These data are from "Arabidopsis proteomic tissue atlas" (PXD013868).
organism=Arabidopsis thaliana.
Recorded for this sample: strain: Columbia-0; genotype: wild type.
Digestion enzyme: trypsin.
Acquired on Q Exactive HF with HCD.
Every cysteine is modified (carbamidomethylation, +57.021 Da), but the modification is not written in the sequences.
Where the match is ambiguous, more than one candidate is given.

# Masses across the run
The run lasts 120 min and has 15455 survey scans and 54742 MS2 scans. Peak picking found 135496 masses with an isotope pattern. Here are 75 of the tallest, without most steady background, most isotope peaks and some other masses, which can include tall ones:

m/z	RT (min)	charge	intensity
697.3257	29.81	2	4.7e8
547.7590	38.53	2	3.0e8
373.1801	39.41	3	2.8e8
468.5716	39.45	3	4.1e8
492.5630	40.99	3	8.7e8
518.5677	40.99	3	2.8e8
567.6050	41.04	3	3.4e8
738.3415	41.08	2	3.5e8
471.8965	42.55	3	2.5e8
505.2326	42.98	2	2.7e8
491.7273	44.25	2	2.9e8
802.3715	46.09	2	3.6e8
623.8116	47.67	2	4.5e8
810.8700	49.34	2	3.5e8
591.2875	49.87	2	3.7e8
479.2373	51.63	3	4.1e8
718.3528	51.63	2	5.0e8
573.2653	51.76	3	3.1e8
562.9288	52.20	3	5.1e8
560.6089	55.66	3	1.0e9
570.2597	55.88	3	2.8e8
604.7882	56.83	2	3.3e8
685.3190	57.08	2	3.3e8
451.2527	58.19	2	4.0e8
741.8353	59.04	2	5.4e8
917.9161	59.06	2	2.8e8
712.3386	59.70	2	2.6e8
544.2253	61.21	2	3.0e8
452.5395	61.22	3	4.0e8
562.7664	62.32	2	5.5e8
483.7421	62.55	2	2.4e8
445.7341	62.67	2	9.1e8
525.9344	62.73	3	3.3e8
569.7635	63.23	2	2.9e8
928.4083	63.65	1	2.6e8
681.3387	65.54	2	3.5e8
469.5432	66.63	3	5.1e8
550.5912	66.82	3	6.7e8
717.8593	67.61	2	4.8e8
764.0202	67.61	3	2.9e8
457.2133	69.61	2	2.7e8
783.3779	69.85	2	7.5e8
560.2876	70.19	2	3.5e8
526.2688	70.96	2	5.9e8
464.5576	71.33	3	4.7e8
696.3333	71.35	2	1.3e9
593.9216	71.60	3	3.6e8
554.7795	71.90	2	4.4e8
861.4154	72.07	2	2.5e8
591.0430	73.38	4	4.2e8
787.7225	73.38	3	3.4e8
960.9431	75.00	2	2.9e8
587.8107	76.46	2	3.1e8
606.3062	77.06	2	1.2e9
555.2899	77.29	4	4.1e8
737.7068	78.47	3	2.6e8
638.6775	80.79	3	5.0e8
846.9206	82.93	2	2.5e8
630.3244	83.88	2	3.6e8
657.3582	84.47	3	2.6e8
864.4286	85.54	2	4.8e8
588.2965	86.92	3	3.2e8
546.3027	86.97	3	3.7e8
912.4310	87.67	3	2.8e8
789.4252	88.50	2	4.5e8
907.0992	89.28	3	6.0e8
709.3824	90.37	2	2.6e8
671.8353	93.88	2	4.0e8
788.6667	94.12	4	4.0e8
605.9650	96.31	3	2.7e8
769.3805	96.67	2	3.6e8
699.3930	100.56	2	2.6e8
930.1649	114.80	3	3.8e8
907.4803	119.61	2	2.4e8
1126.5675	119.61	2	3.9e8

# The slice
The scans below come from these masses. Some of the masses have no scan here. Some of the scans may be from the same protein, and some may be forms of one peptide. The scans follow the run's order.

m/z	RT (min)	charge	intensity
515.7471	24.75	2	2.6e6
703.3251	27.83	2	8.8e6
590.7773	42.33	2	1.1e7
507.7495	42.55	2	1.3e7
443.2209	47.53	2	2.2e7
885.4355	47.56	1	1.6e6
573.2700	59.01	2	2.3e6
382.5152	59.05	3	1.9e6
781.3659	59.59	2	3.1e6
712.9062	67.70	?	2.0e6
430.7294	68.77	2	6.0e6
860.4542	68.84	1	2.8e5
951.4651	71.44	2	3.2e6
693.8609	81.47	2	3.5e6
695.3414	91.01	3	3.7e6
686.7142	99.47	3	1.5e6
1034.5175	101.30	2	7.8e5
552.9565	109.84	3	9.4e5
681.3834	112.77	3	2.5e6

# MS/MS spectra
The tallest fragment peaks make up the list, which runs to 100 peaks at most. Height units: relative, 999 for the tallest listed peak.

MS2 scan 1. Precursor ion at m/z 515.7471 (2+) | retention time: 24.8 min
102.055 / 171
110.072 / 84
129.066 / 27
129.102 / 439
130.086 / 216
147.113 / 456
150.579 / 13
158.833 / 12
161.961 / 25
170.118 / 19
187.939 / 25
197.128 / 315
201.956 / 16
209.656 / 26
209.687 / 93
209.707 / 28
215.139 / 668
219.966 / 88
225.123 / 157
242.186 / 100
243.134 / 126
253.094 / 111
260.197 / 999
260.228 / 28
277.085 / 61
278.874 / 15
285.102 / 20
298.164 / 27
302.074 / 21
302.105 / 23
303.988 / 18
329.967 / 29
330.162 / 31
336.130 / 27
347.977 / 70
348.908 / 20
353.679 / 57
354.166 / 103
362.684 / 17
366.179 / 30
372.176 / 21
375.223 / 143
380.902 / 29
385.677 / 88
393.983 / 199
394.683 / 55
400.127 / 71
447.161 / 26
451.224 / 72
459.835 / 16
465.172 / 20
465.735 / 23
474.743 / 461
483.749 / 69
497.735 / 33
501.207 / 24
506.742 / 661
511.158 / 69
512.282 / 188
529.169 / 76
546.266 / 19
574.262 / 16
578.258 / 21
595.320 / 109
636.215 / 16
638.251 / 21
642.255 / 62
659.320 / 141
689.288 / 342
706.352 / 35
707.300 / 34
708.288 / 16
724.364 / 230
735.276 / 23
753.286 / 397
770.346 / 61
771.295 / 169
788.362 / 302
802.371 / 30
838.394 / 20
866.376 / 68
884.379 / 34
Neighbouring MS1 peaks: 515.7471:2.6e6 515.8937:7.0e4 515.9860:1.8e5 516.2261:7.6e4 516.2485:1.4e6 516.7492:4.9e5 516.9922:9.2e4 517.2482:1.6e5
Candidate sequences:
  ELEM[+15.9949]HDLK, probability 0.99
What each peak is: a1 (102.055), imm H (110.072), y1-H2O (129.102), y1-NH3 (130.086), y1 (147.113), a2 (215.139), b2-H2O (225.123), y2-H2O (242.186), b2 (243.134), internal HD (253.094), y2 (260.197), internal EM[+15.9949] (277.085), internal M[+15.9949]H (285.102), y5-CH4SO++ (298.164), y5++ (330.162), b3-H2O (354.166), y6-CH4SO++ (362.684), internal HDL (366.179), b3 (372.176), y3 (375.223), y6-H2O++ (385.677), y6++ (394.683), internal M[+15.9949]HD (400.127), y7++ (451.224), precursor-CH4SO++ (483.749), b4-H2O (501.207), precursor-H2O++ (506.742), y4 (512.282), internal EM[+15.9949]HD (529.169), y5-CH4SO (595.320), y5 (659.320), b6-CH4SO (707.300), y6-CH4SO (724.364), b6-H2O (753.286), y6-H2O (770.346), b6 (771.295), y6 (788.362), b7-H2O (866.376), b7 (884.379)

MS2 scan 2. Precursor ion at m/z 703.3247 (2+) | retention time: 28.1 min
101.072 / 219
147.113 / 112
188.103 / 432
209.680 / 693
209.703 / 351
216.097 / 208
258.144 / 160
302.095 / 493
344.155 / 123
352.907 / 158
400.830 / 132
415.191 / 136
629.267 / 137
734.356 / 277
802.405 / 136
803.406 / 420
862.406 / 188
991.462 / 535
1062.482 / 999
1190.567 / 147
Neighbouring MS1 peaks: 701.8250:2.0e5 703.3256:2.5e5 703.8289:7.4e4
Candidate sequences:
  NTQAEQSEIEEK, probability 0.99
What each peak is: imm Q (101.072), y1 (147.113), a2 (188.103), b2 (216.097), y2-H2O (258.144), b3 (344.155), b4 (415.191), y6 (734.356), y7 (862.406), y8 (991.462), y9 (1062.482), y10 (1190.567)

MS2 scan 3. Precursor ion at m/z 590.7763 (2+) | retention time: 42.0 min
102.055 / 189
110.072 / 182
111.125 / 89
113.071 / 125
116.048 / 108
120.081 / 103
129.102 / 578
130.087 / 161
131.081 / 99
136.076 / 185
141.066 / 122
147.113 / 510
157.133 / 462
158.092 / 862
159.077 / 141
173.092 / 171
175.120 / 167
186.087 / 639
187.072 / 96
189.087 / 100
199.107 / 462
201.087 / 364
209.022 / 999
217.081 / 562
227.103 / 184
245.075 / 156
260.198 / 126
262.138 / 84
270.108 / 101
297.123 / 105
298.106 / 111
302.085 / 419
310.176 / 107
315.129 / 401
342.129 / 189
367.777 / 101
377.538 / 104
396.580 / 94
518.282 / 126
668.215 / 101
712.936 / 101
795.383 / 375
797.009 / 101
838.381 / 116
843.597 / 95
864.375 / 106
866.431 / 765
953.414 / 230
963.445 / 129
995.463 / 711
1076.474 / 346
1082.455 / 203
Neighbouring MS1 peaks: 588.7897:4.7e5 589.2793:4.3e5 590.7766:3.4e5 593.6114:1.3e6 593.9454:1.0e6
Candidate sequences:
  NAEANYEELK, probability 0.99
What each peak is: imm E (102.055), y1-H2O (129.102), y1-NH3 (130.087), imm Y (136.076), y1 (147.113), a2 (158.092), b2 (186.087), y2 (260.198), b3-H2O (297.123), b3-NH3 (298.106), b3 (315.129), y4 (518.282), y6 (795.383), y7 (866.431), y8 (995.463)

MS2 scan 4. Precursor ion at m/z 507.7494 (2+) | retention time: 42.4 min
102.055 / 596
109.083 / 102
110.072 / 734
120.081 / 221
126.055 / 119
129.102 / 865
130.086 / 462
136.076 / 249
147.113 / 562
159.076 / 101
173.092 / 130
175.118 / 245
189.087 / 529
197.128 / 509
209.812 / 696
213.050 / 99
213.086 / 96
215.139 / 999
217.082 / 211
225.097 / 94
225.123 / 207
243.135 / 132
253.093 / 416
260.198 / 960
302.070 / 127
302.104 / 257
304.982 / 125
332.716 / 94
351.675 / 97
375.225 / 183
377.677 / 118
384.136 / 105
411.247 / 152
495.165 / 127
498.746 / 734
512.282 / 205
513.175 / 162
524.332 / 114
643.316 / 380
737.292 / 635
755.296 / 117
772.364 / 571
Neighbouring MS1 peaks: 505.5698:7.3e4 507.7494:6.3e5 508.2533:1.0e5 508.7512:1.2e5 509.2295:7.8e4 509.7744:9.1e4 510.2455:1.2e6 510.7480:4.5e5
Relative to scan 1, the neutral mass is about 16.00 Da lighter. The peaks in common include that scan's b2, y1, y2, y3 and y4. Moved by the same mass: that scan's b6 to 755.296, y5 to 643.316, y6 to 772.364.
Candidate sequences:
  ELEMHDLK, probability 0.99
What each peak is: a1 (102.055), imm H (110.072), y1-H2O (129.102), y1-NH3 (130.086), y1 (147.113), a2 (215.139), internal HD-CO (225.097), b2-H2O (225.123), b2 (243.135), internal HD (253.093), y2 (260.198), y3 (375.225), y6-H2O++ (377.677), internal MHD (384.136), precursor-H2O++ (498.746), y4 (512.282), internal EMHD (513.175), y5 (643.316), b6-H2O (737.292), b6 (755.296), y6 (772.364)

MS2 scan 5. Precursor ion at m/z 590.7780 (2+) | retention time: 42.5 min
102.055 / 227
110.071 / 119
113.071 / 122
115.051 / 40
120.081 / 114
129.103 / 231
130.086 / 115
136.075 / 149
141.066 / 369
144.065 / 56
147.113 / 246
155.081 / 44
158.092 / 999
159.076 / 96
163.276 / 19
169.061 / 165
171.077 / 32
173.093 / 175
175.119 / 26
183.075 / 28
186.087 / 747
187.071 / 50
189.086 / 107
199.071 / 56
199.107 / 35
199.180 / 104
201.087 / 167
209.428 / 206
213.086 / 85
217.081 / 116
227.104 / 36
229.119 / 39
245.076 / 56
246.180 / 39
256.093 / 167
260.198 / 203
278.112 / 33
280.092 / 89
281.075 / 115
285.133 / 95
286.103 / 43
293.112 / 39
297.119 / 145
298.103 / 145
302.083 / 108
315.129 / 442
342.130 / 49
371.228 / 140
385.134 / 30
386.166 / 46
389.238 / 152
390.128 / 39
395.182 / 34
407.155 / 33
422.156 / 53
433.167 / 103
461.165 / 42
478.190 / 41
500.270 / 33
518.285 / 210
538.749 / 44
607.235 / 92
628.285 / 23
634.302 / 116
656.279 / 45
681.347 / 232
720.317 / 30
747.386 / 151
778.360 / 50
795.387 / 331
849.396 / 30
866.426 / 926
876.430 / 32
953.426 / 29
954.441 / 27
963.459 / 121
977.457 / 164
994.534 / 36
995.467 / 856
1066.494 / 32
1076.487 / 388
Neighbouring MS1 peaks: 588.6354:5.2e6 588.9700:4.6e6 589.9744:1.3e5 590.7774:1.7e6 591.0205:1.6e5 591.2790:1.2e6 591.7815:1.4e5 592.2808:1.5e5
The same precursor as scan 3. Shared peaks include that scan's b2, b3, y1, y2, y4, y6, y7 and y8.
Candidate sequences:
  NAEANYEELK, probability 0.99
What each peak is: imm E (102.055), y1-H2O (129.103), y1-NH3 (130.086), imm Y (136.075), y1 (147.113), a2 (158.092), b2-NH3 (169.061), internal AE-CO (173.093), internal AE-H2O (183.075), b2 (186.087), internal AE (201.087), y2 (260.198), internal NY (278.112), internal YE (293.112), b3-H2O (297.119), b3-NH3 (298.103), b3 (315.129), y3-H2O (371.228), b4 (386.166), y3 (389.238), internal NYE (407.155), internal YEE (422.156), internal EANY (478.190), y4-H2O (500.270), y4 (518.285), y5 (681.347), y6-NH3 (778.360), y6 (795.387), y7-NH3 (849.396), y7 (866.426), y8-H2O (977.457), y8 (995.467), y9 (1066.494)

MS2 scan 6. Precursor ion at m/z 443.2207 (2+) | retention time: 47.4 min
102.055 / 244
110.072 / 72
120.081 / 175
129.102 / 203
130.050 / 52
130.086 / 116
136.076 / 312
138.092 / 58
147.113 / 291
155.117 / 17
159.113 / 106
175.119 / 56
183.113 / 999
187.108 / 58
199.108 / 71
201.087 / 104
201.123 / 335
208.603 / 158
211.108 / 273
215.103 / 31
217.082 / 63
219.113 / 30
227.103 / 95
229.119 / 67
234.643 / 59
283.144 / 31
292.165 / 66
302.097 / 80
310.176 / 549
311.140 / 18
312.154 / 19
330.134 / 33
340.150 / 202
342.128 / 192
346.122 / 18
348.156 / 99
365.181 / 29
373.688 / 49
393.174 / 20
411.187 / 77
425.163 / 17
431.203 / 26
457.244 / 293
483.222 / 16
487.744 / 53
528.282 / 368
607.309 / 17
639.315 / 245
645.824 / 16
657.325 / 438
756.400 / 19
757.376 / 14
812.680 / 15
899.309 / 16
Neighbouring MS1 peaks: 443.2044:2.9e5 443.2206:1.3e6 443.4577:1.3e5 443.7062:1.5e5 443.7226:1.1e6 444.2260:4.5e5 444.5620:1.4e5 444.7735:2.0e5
Candidate sequences:
  EVEAFYK, probability 0.99
What each peak is: a1 (102.055), imm F (120.081), y1-H2O (129.102), y1-NH3 (130.086), imm Y (136.076), y1 (147.113), internal EA (201.087), a2 (201.123), b2-H2O (211.108), internal AF (219.113), b2 (229.119), internal FY-CO (283.144), y2-H2O (292.165), y2 (310.176), internal FY (311.140), b3-H2O (340.150), internal EAF (348.156), b4-H2O (411.187), y3 (457.244), y4 (528.282), y5-H2O (639.315), y5 (657.325), y6 (756.400)

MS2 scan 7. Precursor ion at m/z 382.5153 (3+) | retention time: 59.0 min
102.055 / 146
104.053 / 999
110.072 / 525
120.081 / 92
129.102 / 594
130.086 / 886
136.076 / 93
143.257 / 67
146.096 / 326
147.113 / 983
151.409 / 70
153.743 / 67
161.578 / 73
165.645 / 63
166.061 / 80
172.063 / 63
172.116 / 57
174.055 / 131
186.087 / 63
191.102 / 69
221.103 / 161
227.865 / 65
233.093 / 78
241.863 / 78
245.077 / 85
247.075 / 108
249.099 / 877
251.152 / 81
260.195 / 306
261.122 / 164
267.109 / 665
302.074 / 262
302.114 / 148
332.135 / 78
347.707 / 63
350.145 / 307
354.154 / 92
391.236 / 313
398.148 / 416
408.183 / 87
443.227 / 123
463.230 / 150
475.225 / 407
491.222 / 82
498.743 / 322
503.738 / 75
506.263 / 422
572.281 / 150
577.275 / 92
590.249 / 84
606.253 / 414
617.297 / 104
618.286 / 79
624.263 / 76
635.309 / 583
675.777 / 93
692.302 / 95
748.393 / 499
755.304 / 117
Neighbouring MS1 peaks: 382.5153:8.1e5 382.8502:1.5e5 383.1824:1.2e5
Candidate sequences:
  MEHIEDMIK, probability 0.99
What each peak is: imm E (102.055), imm M (104.053), imm H (110.072), y1-H2O (129.102), y1-NH3 (130.086), y1 (147.113), a2 (233.093), internal ED (245.077), internal DM (247.075), internal EH-H2O (249.099), internal HI (251.152), y2 (260.195), internal EH (267.109), y3 (391.236), b3 (398.148), y7++ (443.227), y8-H2O++ (498.743), y4 (506.263), y5-H2O (617.297), y5-NH3 (618.286), y5 (635.309), y6 (748.393), b6 (755.304)

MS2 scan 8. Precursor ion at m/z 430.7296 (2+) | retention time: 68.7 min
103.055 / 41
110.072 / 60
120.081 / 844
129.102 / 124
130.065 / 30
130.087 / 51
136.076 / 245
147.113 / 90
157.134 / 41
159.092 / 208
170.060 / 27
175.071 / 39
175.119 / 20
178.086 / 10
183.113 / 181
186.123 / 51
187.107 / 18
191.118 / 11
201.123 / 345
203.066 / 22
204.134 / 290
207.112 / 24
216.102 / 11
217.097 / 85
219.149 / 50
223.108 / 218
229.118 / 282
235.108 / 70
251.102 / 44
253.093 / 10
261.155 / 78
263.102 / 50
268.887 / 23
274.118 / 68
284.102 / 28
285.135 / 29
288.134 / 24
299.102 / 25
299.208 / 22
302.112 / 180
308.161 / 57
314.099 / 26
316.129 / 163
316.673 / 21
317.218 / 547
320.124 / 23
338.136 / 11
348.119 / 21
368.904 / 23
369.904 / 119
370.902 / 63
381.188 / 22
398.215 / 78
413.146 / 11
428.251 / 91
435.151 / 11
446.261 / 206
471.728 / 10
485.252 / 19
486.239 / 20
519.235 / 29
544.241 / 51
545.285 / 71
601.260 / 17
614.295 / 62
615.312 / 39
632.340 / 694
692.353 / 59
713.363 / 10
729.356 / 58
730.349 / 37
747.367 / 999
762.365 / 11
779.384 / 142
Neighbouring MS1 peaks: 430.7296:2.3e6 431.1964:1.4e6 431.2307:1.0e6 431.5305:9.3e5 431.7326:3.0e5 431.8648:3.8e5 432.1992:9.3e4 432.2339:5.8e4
Candidate sequences:
  IDWELGK, probability 0.99
What each peak is: y1-H2O (129.102), y1-NH3 (130.087), y1 (147.113), imm W (159.092), y2-H2O (186.123), y2-NH3 (187.107), a2 (201.123), y2 (204.134), b2 (229.118), internal DW-CO (274.118), internal WE-CO (288.134), y3-H2O (299.208), internal DW (302.112), y5-NH3++ (308.161), internal WE (316.129), y5++ (316.673), y3 (317.218), y4-H2O (428.251), y4 (446.261), b4 (544.241), y5-NH3 (615.312), y5 (632.340), y6-H2O (729.356), y6 (747.367)
Looks chimeric with: FDSYSFFHNK (3+, m/z 431.20): y2 (261.155), b2 (263.102), y3 (398.215), y4 (545.285), y5 (692.353), y6 (779.384)

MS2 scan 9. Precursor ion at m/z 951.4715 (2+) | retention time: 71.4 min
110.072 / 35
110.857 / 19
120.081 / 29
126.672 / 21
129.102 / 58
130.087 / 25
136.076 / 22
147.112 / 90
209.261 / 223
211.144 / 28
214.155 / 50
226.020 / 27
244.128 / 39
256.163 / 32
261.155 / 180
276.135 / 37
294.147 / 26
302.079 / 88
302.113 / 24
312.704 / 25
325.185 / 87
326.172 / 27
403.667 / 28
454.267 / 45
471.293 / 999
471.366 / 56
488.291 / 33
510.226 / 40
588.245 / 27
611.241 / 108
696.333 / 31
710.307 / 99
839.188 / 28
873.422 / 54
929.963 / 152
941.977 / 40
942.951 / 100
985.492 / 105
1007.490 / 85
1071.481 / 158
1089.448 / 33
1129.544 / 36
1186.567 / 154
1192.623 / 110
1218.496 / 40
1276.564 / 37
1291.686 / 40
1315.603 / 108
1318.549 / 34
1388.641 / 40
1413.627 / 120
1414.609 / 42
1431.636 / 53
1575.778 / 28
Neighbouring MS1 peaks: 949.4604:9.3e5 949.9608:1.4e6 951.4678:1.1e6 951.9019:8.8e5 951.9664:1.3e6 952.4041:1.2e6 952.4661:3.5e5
Candidate sequences:
  [+43.0058]-ISDDHVSEYQTIPLNK, probability 0.80
What each peak is: imm H (110.072), a1 (129.102), y1-NH3 (130.087), imm Y (136.076), y1 (147.112), internal IP (211.144), b2 (244.128), y2 (261.155), internal PLN (325.185), y4-NH3 (454.267), y4 (471.293), b5 (611.241), b6 (710.307), y15++ (873.422), precursor-NH3++ (942.951), b9 (1089.448), y10 (1192.623), y11 (1291.686), b11 (1318.549), b12-H2O (1413.627), b12-NH3 (1414.609), b12 (1431.636)

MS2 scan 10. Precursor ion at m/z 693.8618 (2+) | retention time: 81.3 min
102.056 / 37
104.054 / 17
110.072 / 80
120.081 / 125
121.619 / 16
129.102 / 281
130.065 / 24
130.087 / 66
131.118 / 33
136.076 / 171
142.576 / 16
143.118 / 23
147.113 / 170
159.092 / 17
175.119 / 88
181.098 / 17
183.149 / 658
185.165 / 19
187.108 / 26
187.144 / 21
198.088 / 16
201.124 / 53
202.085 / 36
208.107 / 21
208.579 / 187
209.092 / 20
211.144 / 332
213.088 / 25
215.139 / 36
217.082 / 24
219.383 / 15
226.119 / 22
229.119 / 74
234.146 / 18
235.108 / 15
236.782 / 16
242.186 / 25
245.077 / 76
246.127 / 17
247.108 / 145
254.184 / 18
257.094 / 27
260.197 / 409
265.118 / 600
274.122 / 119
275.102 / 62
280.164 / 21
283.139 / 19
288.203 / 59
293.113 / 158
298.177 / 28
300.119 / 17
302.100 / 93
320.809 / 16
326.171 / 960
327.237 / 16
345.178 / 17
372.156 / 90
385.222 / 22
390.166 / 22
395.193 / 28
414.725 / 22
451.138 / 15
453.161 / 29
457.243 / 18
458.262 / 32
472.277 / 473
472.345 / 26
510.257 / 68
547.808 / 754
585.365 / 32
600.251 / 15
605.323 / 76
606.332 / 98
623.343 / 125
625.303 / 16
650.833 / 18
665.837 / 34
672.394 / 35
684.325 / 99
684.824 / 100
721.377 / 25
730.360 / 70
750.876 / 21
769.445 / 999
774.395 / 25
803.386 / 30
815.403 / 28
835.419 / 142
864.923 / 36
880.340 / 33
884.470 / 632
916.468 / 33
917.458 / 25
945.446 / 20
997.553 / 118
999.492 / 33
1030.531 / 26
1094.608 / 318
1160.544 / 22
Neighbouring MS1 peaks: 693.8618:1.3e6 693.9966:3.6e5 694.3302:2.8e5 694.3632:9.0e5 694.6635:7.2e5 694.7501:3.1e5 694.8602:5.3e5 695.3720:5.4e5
Candidate sequences:
  EYPIDPSLPDIK, probability 0.99
What each peak is: a1 (102.056), y1-H2O (129.102), y1-NH3 (130.087), imm Y (136.076), y1 (147.113), internal PI-CO (183.149), internal SL (201.124), internal PI (211.144), internal DP (213.088), internal ID (229.119), y2-H2O (242.186), y2 (260.197), a2 (265.118), b2-H2O (275.102), internal PSL-H2O (280.164), b2 (293.113), internal PSL (298.177), internal DPS (300.119), internal PID (326.171), b3-H2O (372.156), y7++ (385.222), b3 (390.166), y4 (472.277), internal PIDPS (510.257), y10++ (547.808), y5 (585.365), internal PIDPSL (623.343), y6 (672.394), y7 (769.445), y8 (884.470), y9 (997.553), y10 (1094.608)

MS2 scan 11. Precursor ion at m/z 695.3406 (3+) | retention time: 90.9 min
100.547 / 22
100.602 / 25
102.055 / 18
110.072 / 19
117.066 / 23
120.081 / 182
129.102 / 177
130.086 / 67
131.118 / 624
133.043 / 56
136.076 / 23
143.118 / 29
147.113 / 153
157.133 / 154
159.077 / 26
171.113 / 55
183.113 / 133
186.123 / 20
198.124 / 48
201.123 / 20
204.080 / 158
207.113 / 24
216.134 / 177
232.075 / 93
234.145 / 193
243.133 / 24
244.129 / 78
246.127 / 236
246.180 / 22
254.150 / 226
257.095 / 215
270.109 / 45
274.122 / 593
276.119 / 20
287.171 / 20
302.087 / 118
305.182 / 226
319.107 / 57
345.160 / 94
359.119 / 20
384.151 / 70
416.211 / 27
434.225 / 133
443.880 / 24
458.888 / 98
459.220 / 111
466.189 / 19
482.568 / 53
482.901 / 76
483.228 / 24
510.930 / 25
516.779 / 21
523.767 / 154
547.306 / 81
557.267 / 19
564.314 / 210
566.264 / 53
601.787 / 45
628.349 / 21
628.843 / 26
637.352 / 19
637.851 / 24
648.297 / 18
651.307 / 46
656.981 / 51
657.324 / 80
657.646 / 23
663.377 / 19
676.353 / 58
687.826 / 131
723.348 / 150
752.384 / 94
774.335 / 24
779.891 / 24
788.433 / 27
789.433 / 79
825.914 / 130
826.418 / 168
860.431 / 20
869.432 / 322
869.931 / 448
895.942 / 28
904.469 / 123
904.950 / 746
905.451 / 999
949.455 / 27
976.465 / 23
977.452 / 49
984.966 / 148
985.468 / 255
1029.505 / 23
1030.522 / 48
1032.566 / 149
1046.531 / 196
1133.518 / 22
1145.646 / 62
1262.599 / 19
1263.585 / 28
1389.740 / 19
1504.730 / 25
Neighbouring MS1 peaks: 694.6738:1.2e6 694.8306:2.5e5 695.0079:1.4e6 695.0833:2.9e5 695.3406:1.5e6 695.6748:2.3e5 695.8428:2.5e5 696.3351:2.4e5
Candidate sequences:
  LCASFDDQIKDLEIEASK as its M+2 isotope, probability 0.99
What each peak is: imm E (102.055), imm F (120.081), y1-H2O (129.102), y1-NH3 (130.086), imm C(cam) (133.043), y1 (147.113), internal AS (159.077), internal CA-CO (204.080), y2-H2O (216.134), internal CA (232.075), y2 (234.145), internal LE (243.133), internal KD (244.129), a2 (246.127), b2 (274.122), y3-H2O (287.171), y3 (305.182), internal CAS (319.107), b3 (345.160), internal DDQ (359.119), y4-H2O (416.211), y4 (434.225), y9++ (516.779), y5 (547.306), y10-H2O++ (564.314), y11-H2O++ (628.349), y11-NH3++ (628.843), y11++ (637.352), y11++ 13C (637.851), y17+++ (656.981), y6 (676.353), y13++ (752.384), y7 (789.433), y14++ (825.914), y14++ 13C (826.418), y15-H2O++ (860.431), y15++ (869.432), y15++ 13C (869.931), y16-H2O++ (895.942), y8 (904.469), y16++ (904.950), y16++ 13C (905.451), y17-NH3++ (976.465), y17++ (984.966), y17++ 13C (985.468), y9 (1032.566), y10 (1145.646)

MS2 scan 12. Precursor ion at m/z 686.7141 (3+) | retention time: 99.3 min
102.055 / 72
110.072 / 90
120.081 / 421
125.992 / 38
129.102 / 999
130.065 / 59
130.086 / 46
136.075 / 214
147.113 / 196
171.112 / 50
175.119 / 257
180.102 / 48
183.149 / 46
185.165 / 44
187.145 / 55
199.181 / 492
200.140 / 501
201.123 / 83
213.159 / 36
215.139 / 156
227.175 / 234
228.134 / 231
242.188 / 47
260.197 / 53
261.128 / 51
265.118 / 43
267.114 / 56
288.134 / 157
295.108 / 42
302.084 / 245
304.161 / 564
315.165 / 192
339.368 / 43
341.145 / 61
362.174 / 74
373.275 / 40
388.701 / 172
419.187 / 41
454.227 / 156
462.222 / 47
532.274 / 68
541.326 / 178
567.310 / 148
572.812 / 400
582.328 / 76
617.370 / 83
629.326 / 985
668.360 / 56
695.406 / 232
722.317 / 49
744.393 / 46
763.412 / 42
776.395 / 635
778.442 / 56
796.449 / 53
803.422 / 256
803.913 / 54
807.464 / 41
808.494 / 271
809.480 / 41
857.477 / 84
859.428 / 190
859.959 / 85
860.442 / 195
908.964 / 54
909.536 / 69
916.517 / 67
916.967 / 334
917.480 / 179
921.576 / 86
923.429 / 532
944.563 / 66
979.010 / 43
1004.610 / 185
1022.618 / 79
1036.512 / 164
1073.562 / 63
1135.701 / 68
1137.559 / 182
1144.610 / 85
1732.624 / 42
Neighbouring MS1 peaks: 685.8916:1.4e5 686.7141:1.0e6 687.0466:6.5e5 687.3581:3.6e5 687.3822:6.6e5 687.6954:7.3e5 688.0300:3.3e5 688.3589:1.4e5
Candidate sequences:
  LLKPGGELITLM[+15.9949]FPIDER, probability 0.99
What each peak is: imm E (102.055), imm F (120.081), y1 (175.119), internal IT-CO (187.145), a2 (199.181), internal IT (215.139), b2 (227.175), internal LK (242.188), internal LM[+15.9949] (261.128), y2 (304.161), y5++ (315.165), internal PGGE (341.145), internal TLM[+15.9949] (362.174), y6++ (388.701), y3 (419.187), internal PGGEL (454.227), y7++ (462.222), y4 (532.274), internal PGGELI (567.310), y5 (629.326), b7 (695.406), y6 (776.395), y14++ (803.913), b8 (808.494), y7-CH4SO (859.428), b9 (921.576), y7 (923.429), b10-H2O (1004.610), b10 (1022.618), y8 (1036.512), y9-CH4SO (1073.562), b11 (1135.701), y9 (1137.559)

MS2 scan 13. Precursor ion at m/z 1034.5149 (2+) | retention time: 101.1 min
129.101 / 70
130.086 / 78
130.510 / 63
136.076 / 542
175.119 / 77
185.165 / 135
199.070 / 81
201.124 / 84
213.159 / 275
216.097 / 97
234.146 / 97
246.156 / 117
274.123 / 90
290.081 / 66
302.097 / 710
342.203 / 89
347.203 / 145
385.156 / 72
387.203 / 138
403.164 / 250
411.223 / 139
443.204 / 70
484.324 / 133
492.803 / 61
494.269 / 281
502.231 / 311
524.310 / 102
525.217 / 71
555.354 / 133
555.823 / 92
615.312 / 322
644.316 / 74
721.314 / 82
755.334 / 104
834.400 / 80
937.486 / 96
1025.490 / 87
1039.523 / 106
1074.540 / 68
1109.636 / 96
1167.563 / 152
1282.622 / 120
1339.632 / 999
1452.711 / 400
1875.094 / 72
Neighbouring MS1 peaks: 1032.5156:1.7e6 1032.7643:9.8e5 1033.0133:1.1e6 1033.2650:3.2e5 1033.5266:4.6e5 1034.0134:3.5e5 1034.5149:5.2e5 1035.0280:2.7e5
Candidate sequences:
  IVECLIGDETGCILFTAR as its M+1 isotope, probability 0.99
What each peak is: y1 (175.119), a2 (185.165), b2 (213.159), y2 (246.156), internal CL (274.123), internal EC (290.081), internal GDE (302.097), b3 (342.203), y3 (347.203), internal ECL-H2O (385.156), internal CLI (387.203), internal ECL (403.164), y4 (494.269), b4 (502.231), b5 (615.312), y8 (937.486), precursor-NH3++ (1025.490), y10 (1167.563), y11 (1282.622), y12 (1339.632), y13 (1452.711)

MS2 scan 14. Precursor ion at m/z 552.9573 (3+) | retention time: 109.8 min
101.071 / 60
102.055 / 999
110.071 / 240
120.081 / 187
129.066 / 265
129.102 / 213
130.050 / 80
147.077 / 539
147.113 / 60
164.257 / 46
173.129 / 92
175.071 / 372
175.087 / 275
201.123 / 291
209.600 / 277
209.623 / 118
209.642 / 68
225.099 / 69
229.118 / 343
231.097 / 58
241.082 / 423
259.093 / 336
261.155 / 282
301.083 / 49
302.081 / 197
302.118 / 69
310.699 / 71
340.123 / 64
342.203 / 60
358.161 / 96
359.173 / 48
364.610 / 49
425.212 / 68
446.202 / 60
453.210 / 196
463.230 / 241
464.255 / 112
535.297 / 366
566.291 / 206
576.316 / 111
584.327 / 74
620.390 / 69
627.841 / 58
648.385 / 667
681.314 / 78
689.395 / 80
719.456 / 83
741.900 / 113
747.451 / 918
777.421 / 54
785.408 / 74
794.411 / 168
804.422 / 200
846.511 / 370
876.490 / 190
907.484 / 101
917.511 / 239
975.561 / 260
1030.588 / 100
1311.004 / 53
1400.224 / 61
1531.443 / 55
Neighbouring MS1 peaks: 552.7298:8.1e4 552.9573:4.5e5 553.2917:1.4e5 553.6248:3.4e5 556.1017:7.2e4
Candidate sequences:
  SSLDSHLLDLLW[+15.9949]NK, probability 0.90
What each peak is: imm H (110.071), y1-H2O (129.102), a2 (147.077), y1 (147.113), b2 (175.071), y2 (261.155), internal DSH (340.123), internal LLD (342.203), y3-NH3 (446.202), internal LDSH (453.210), y3 (463.230), y4 (576.316), y9++ (584.327), y10++ (627.841), y5 (689.395), y12++ (741.900), y13++ (785.408), y6 (804.422), y7 (917.511), y8 (1030.588)

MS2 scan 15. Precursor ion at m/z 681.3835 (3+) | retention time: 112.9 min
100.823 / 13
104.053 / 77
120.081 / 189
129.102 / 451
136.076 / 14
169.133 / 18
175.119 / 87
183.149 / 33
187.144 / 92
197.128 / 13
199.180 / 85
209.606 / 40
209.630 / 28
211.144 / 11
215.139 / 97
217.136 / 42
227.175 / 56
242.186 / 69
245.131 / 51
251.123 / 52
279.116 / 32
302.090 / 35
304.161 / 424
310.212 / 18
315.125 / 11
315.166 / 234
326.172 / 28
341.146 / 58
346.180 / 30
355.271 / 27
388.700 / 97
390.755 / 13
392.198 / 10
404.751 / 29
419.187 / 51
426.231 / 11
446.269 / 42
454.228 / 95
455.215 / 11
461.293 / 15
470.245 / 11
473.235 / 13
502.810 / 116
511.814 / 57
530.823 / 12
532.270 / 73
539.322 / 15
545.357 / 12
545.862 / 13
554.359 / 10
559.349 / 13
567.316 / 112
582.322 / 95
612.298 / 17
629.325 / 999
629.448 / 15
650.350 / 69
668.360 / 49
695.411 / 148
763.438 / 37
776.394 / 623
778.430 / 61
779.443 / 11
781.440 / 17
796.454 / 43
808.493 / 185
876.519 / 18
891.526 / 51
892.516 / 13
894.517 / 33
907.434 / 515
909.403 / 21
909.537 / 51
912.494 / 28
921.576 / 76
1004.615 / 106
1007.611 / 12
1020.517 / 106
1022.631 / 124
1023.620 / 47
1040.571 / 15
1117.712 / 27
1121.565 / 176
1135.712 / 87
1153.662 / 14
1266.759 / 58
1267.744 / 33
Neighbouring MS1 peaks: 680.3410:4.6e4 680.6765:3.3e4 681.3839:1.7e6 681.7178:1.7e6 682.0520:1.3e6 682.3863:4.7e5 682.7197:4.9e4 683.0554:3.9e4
Against scan 12, this peptide measures about 15.99 Da lighter. The peaks in common include that scan's y1, y2, y3, y4, y5, y5++, y6 and y6++. Shifted by that mass: that scan's y7 to 907.434, y8 to 1020.517, y9 to 1121.565.
Candidate sequences:
  LLKPGGELITLMFPIDER, probability 0.99
What each peak is: imm M (104.053), imm F (120.081), b3-H2O++ (169.133), y1 (175.119), internal PI-CO (183.149), internal IT-CO (187.144), internal IT-H2O (197.128), a2 (199.180), internal PI (211.144), internal IT (215.139), internal LM-CO (217.136), b2 (227.175), internal LK (242.186), internal LM (245.131), internal MF-CO (251.123), internal MF (279.116), y2 (304.161), y5++ (315.166), internal PID (326.172), internal PGGE (341.146), internal TLM (346.180), b3 (355.271), y6++ (388.700), internal LMF (392.198), b8++ (404.751), y3 (419.187), internal PGGEL (454.228), internal PIDE (455.215), b9++ (461.293), b10-H2O++ (502.810), b10++ (511.814), y4 (532.270), b11-H2O++ (559.349), internal PGGELI (567.316), y5-NH3 (612.298), y5 (629.325), b7 (695.411), y6 (776.394), b8 (808.493), y7 (907.434), b9 (921.576), b10-H2O (1004.615), y8 (1020.517), b10 (1022.631), y9 (1121.565), b11 (1135.712), b12 (1266.759)

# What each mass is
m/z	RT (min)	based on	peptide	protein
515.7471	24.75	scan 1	ELEM[+15.9949]HDLK	SMC6B
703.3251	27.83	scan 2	NTQAEQSEIEEK	SMC6B
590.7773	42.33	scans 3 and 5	NAEANYEELK	SMC6B
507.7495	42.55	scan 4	ELEMHDLK	SMC6B
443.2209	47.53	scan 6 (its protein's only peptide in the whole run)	EVEAFYK	ARID6 (rests on one peptide)
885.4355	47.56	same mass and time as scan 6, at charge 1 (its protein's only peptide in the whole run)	EVEAFYK	ARID6 (rests on one peptide)
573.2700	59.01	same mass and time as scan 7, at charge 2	MEHIEDMIK	SMC6B
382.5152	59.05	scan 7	MEHIEDMIK	SMC6B
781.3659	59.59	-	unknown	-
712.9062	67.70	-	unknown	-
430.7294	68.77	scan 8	IDWELGK	SMC6B
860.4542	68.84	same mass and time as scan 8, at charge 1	IDWELGK	SMC6B
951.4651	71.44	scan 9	[+43.0058]-ISDDHVSEYQTIPLNK (uncertain)	CSN5A, if the peptide is right
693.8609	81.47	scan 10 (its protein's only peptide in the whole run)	EYPIDPSLPDIK	At5g12850 (rests on one peptide)
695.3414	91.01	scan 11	LCASFDDQIKDLEIEASK as its M+2 isotope	SMC6B
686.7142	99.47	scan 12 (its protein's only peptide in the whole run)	LLKPGGELITLM[+15.9949]FPIDER	hypothetical protein (A0A7G2EHY1) (rests on one peptide)
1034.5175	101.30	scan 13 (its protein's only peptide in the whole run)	IVECLIGDETGCILFTAR as its M+1 isotope	At4g28440 (rests on one peptide)
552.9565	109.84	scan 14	SSLDSHLLDLLW[+15.9949]NK	CSN5A (or a close relative)
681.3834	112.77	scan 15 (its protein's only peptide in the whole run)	LLKPGGELITLMFPIDER	hypothetical protein (A0A7G2EHY1) (rests on one peptide)

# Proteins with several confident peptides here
- Scans 1, 2, 3, 4, 5, 7, 8 and 11: 6 peptides of Structural maintenance of chromosomes protein 6B (SMC6B, Q9FII7). These scans cover residues 283-289, 370-381, 417-425, 632-649, 693-700 and 809-818 of its 1057 residues.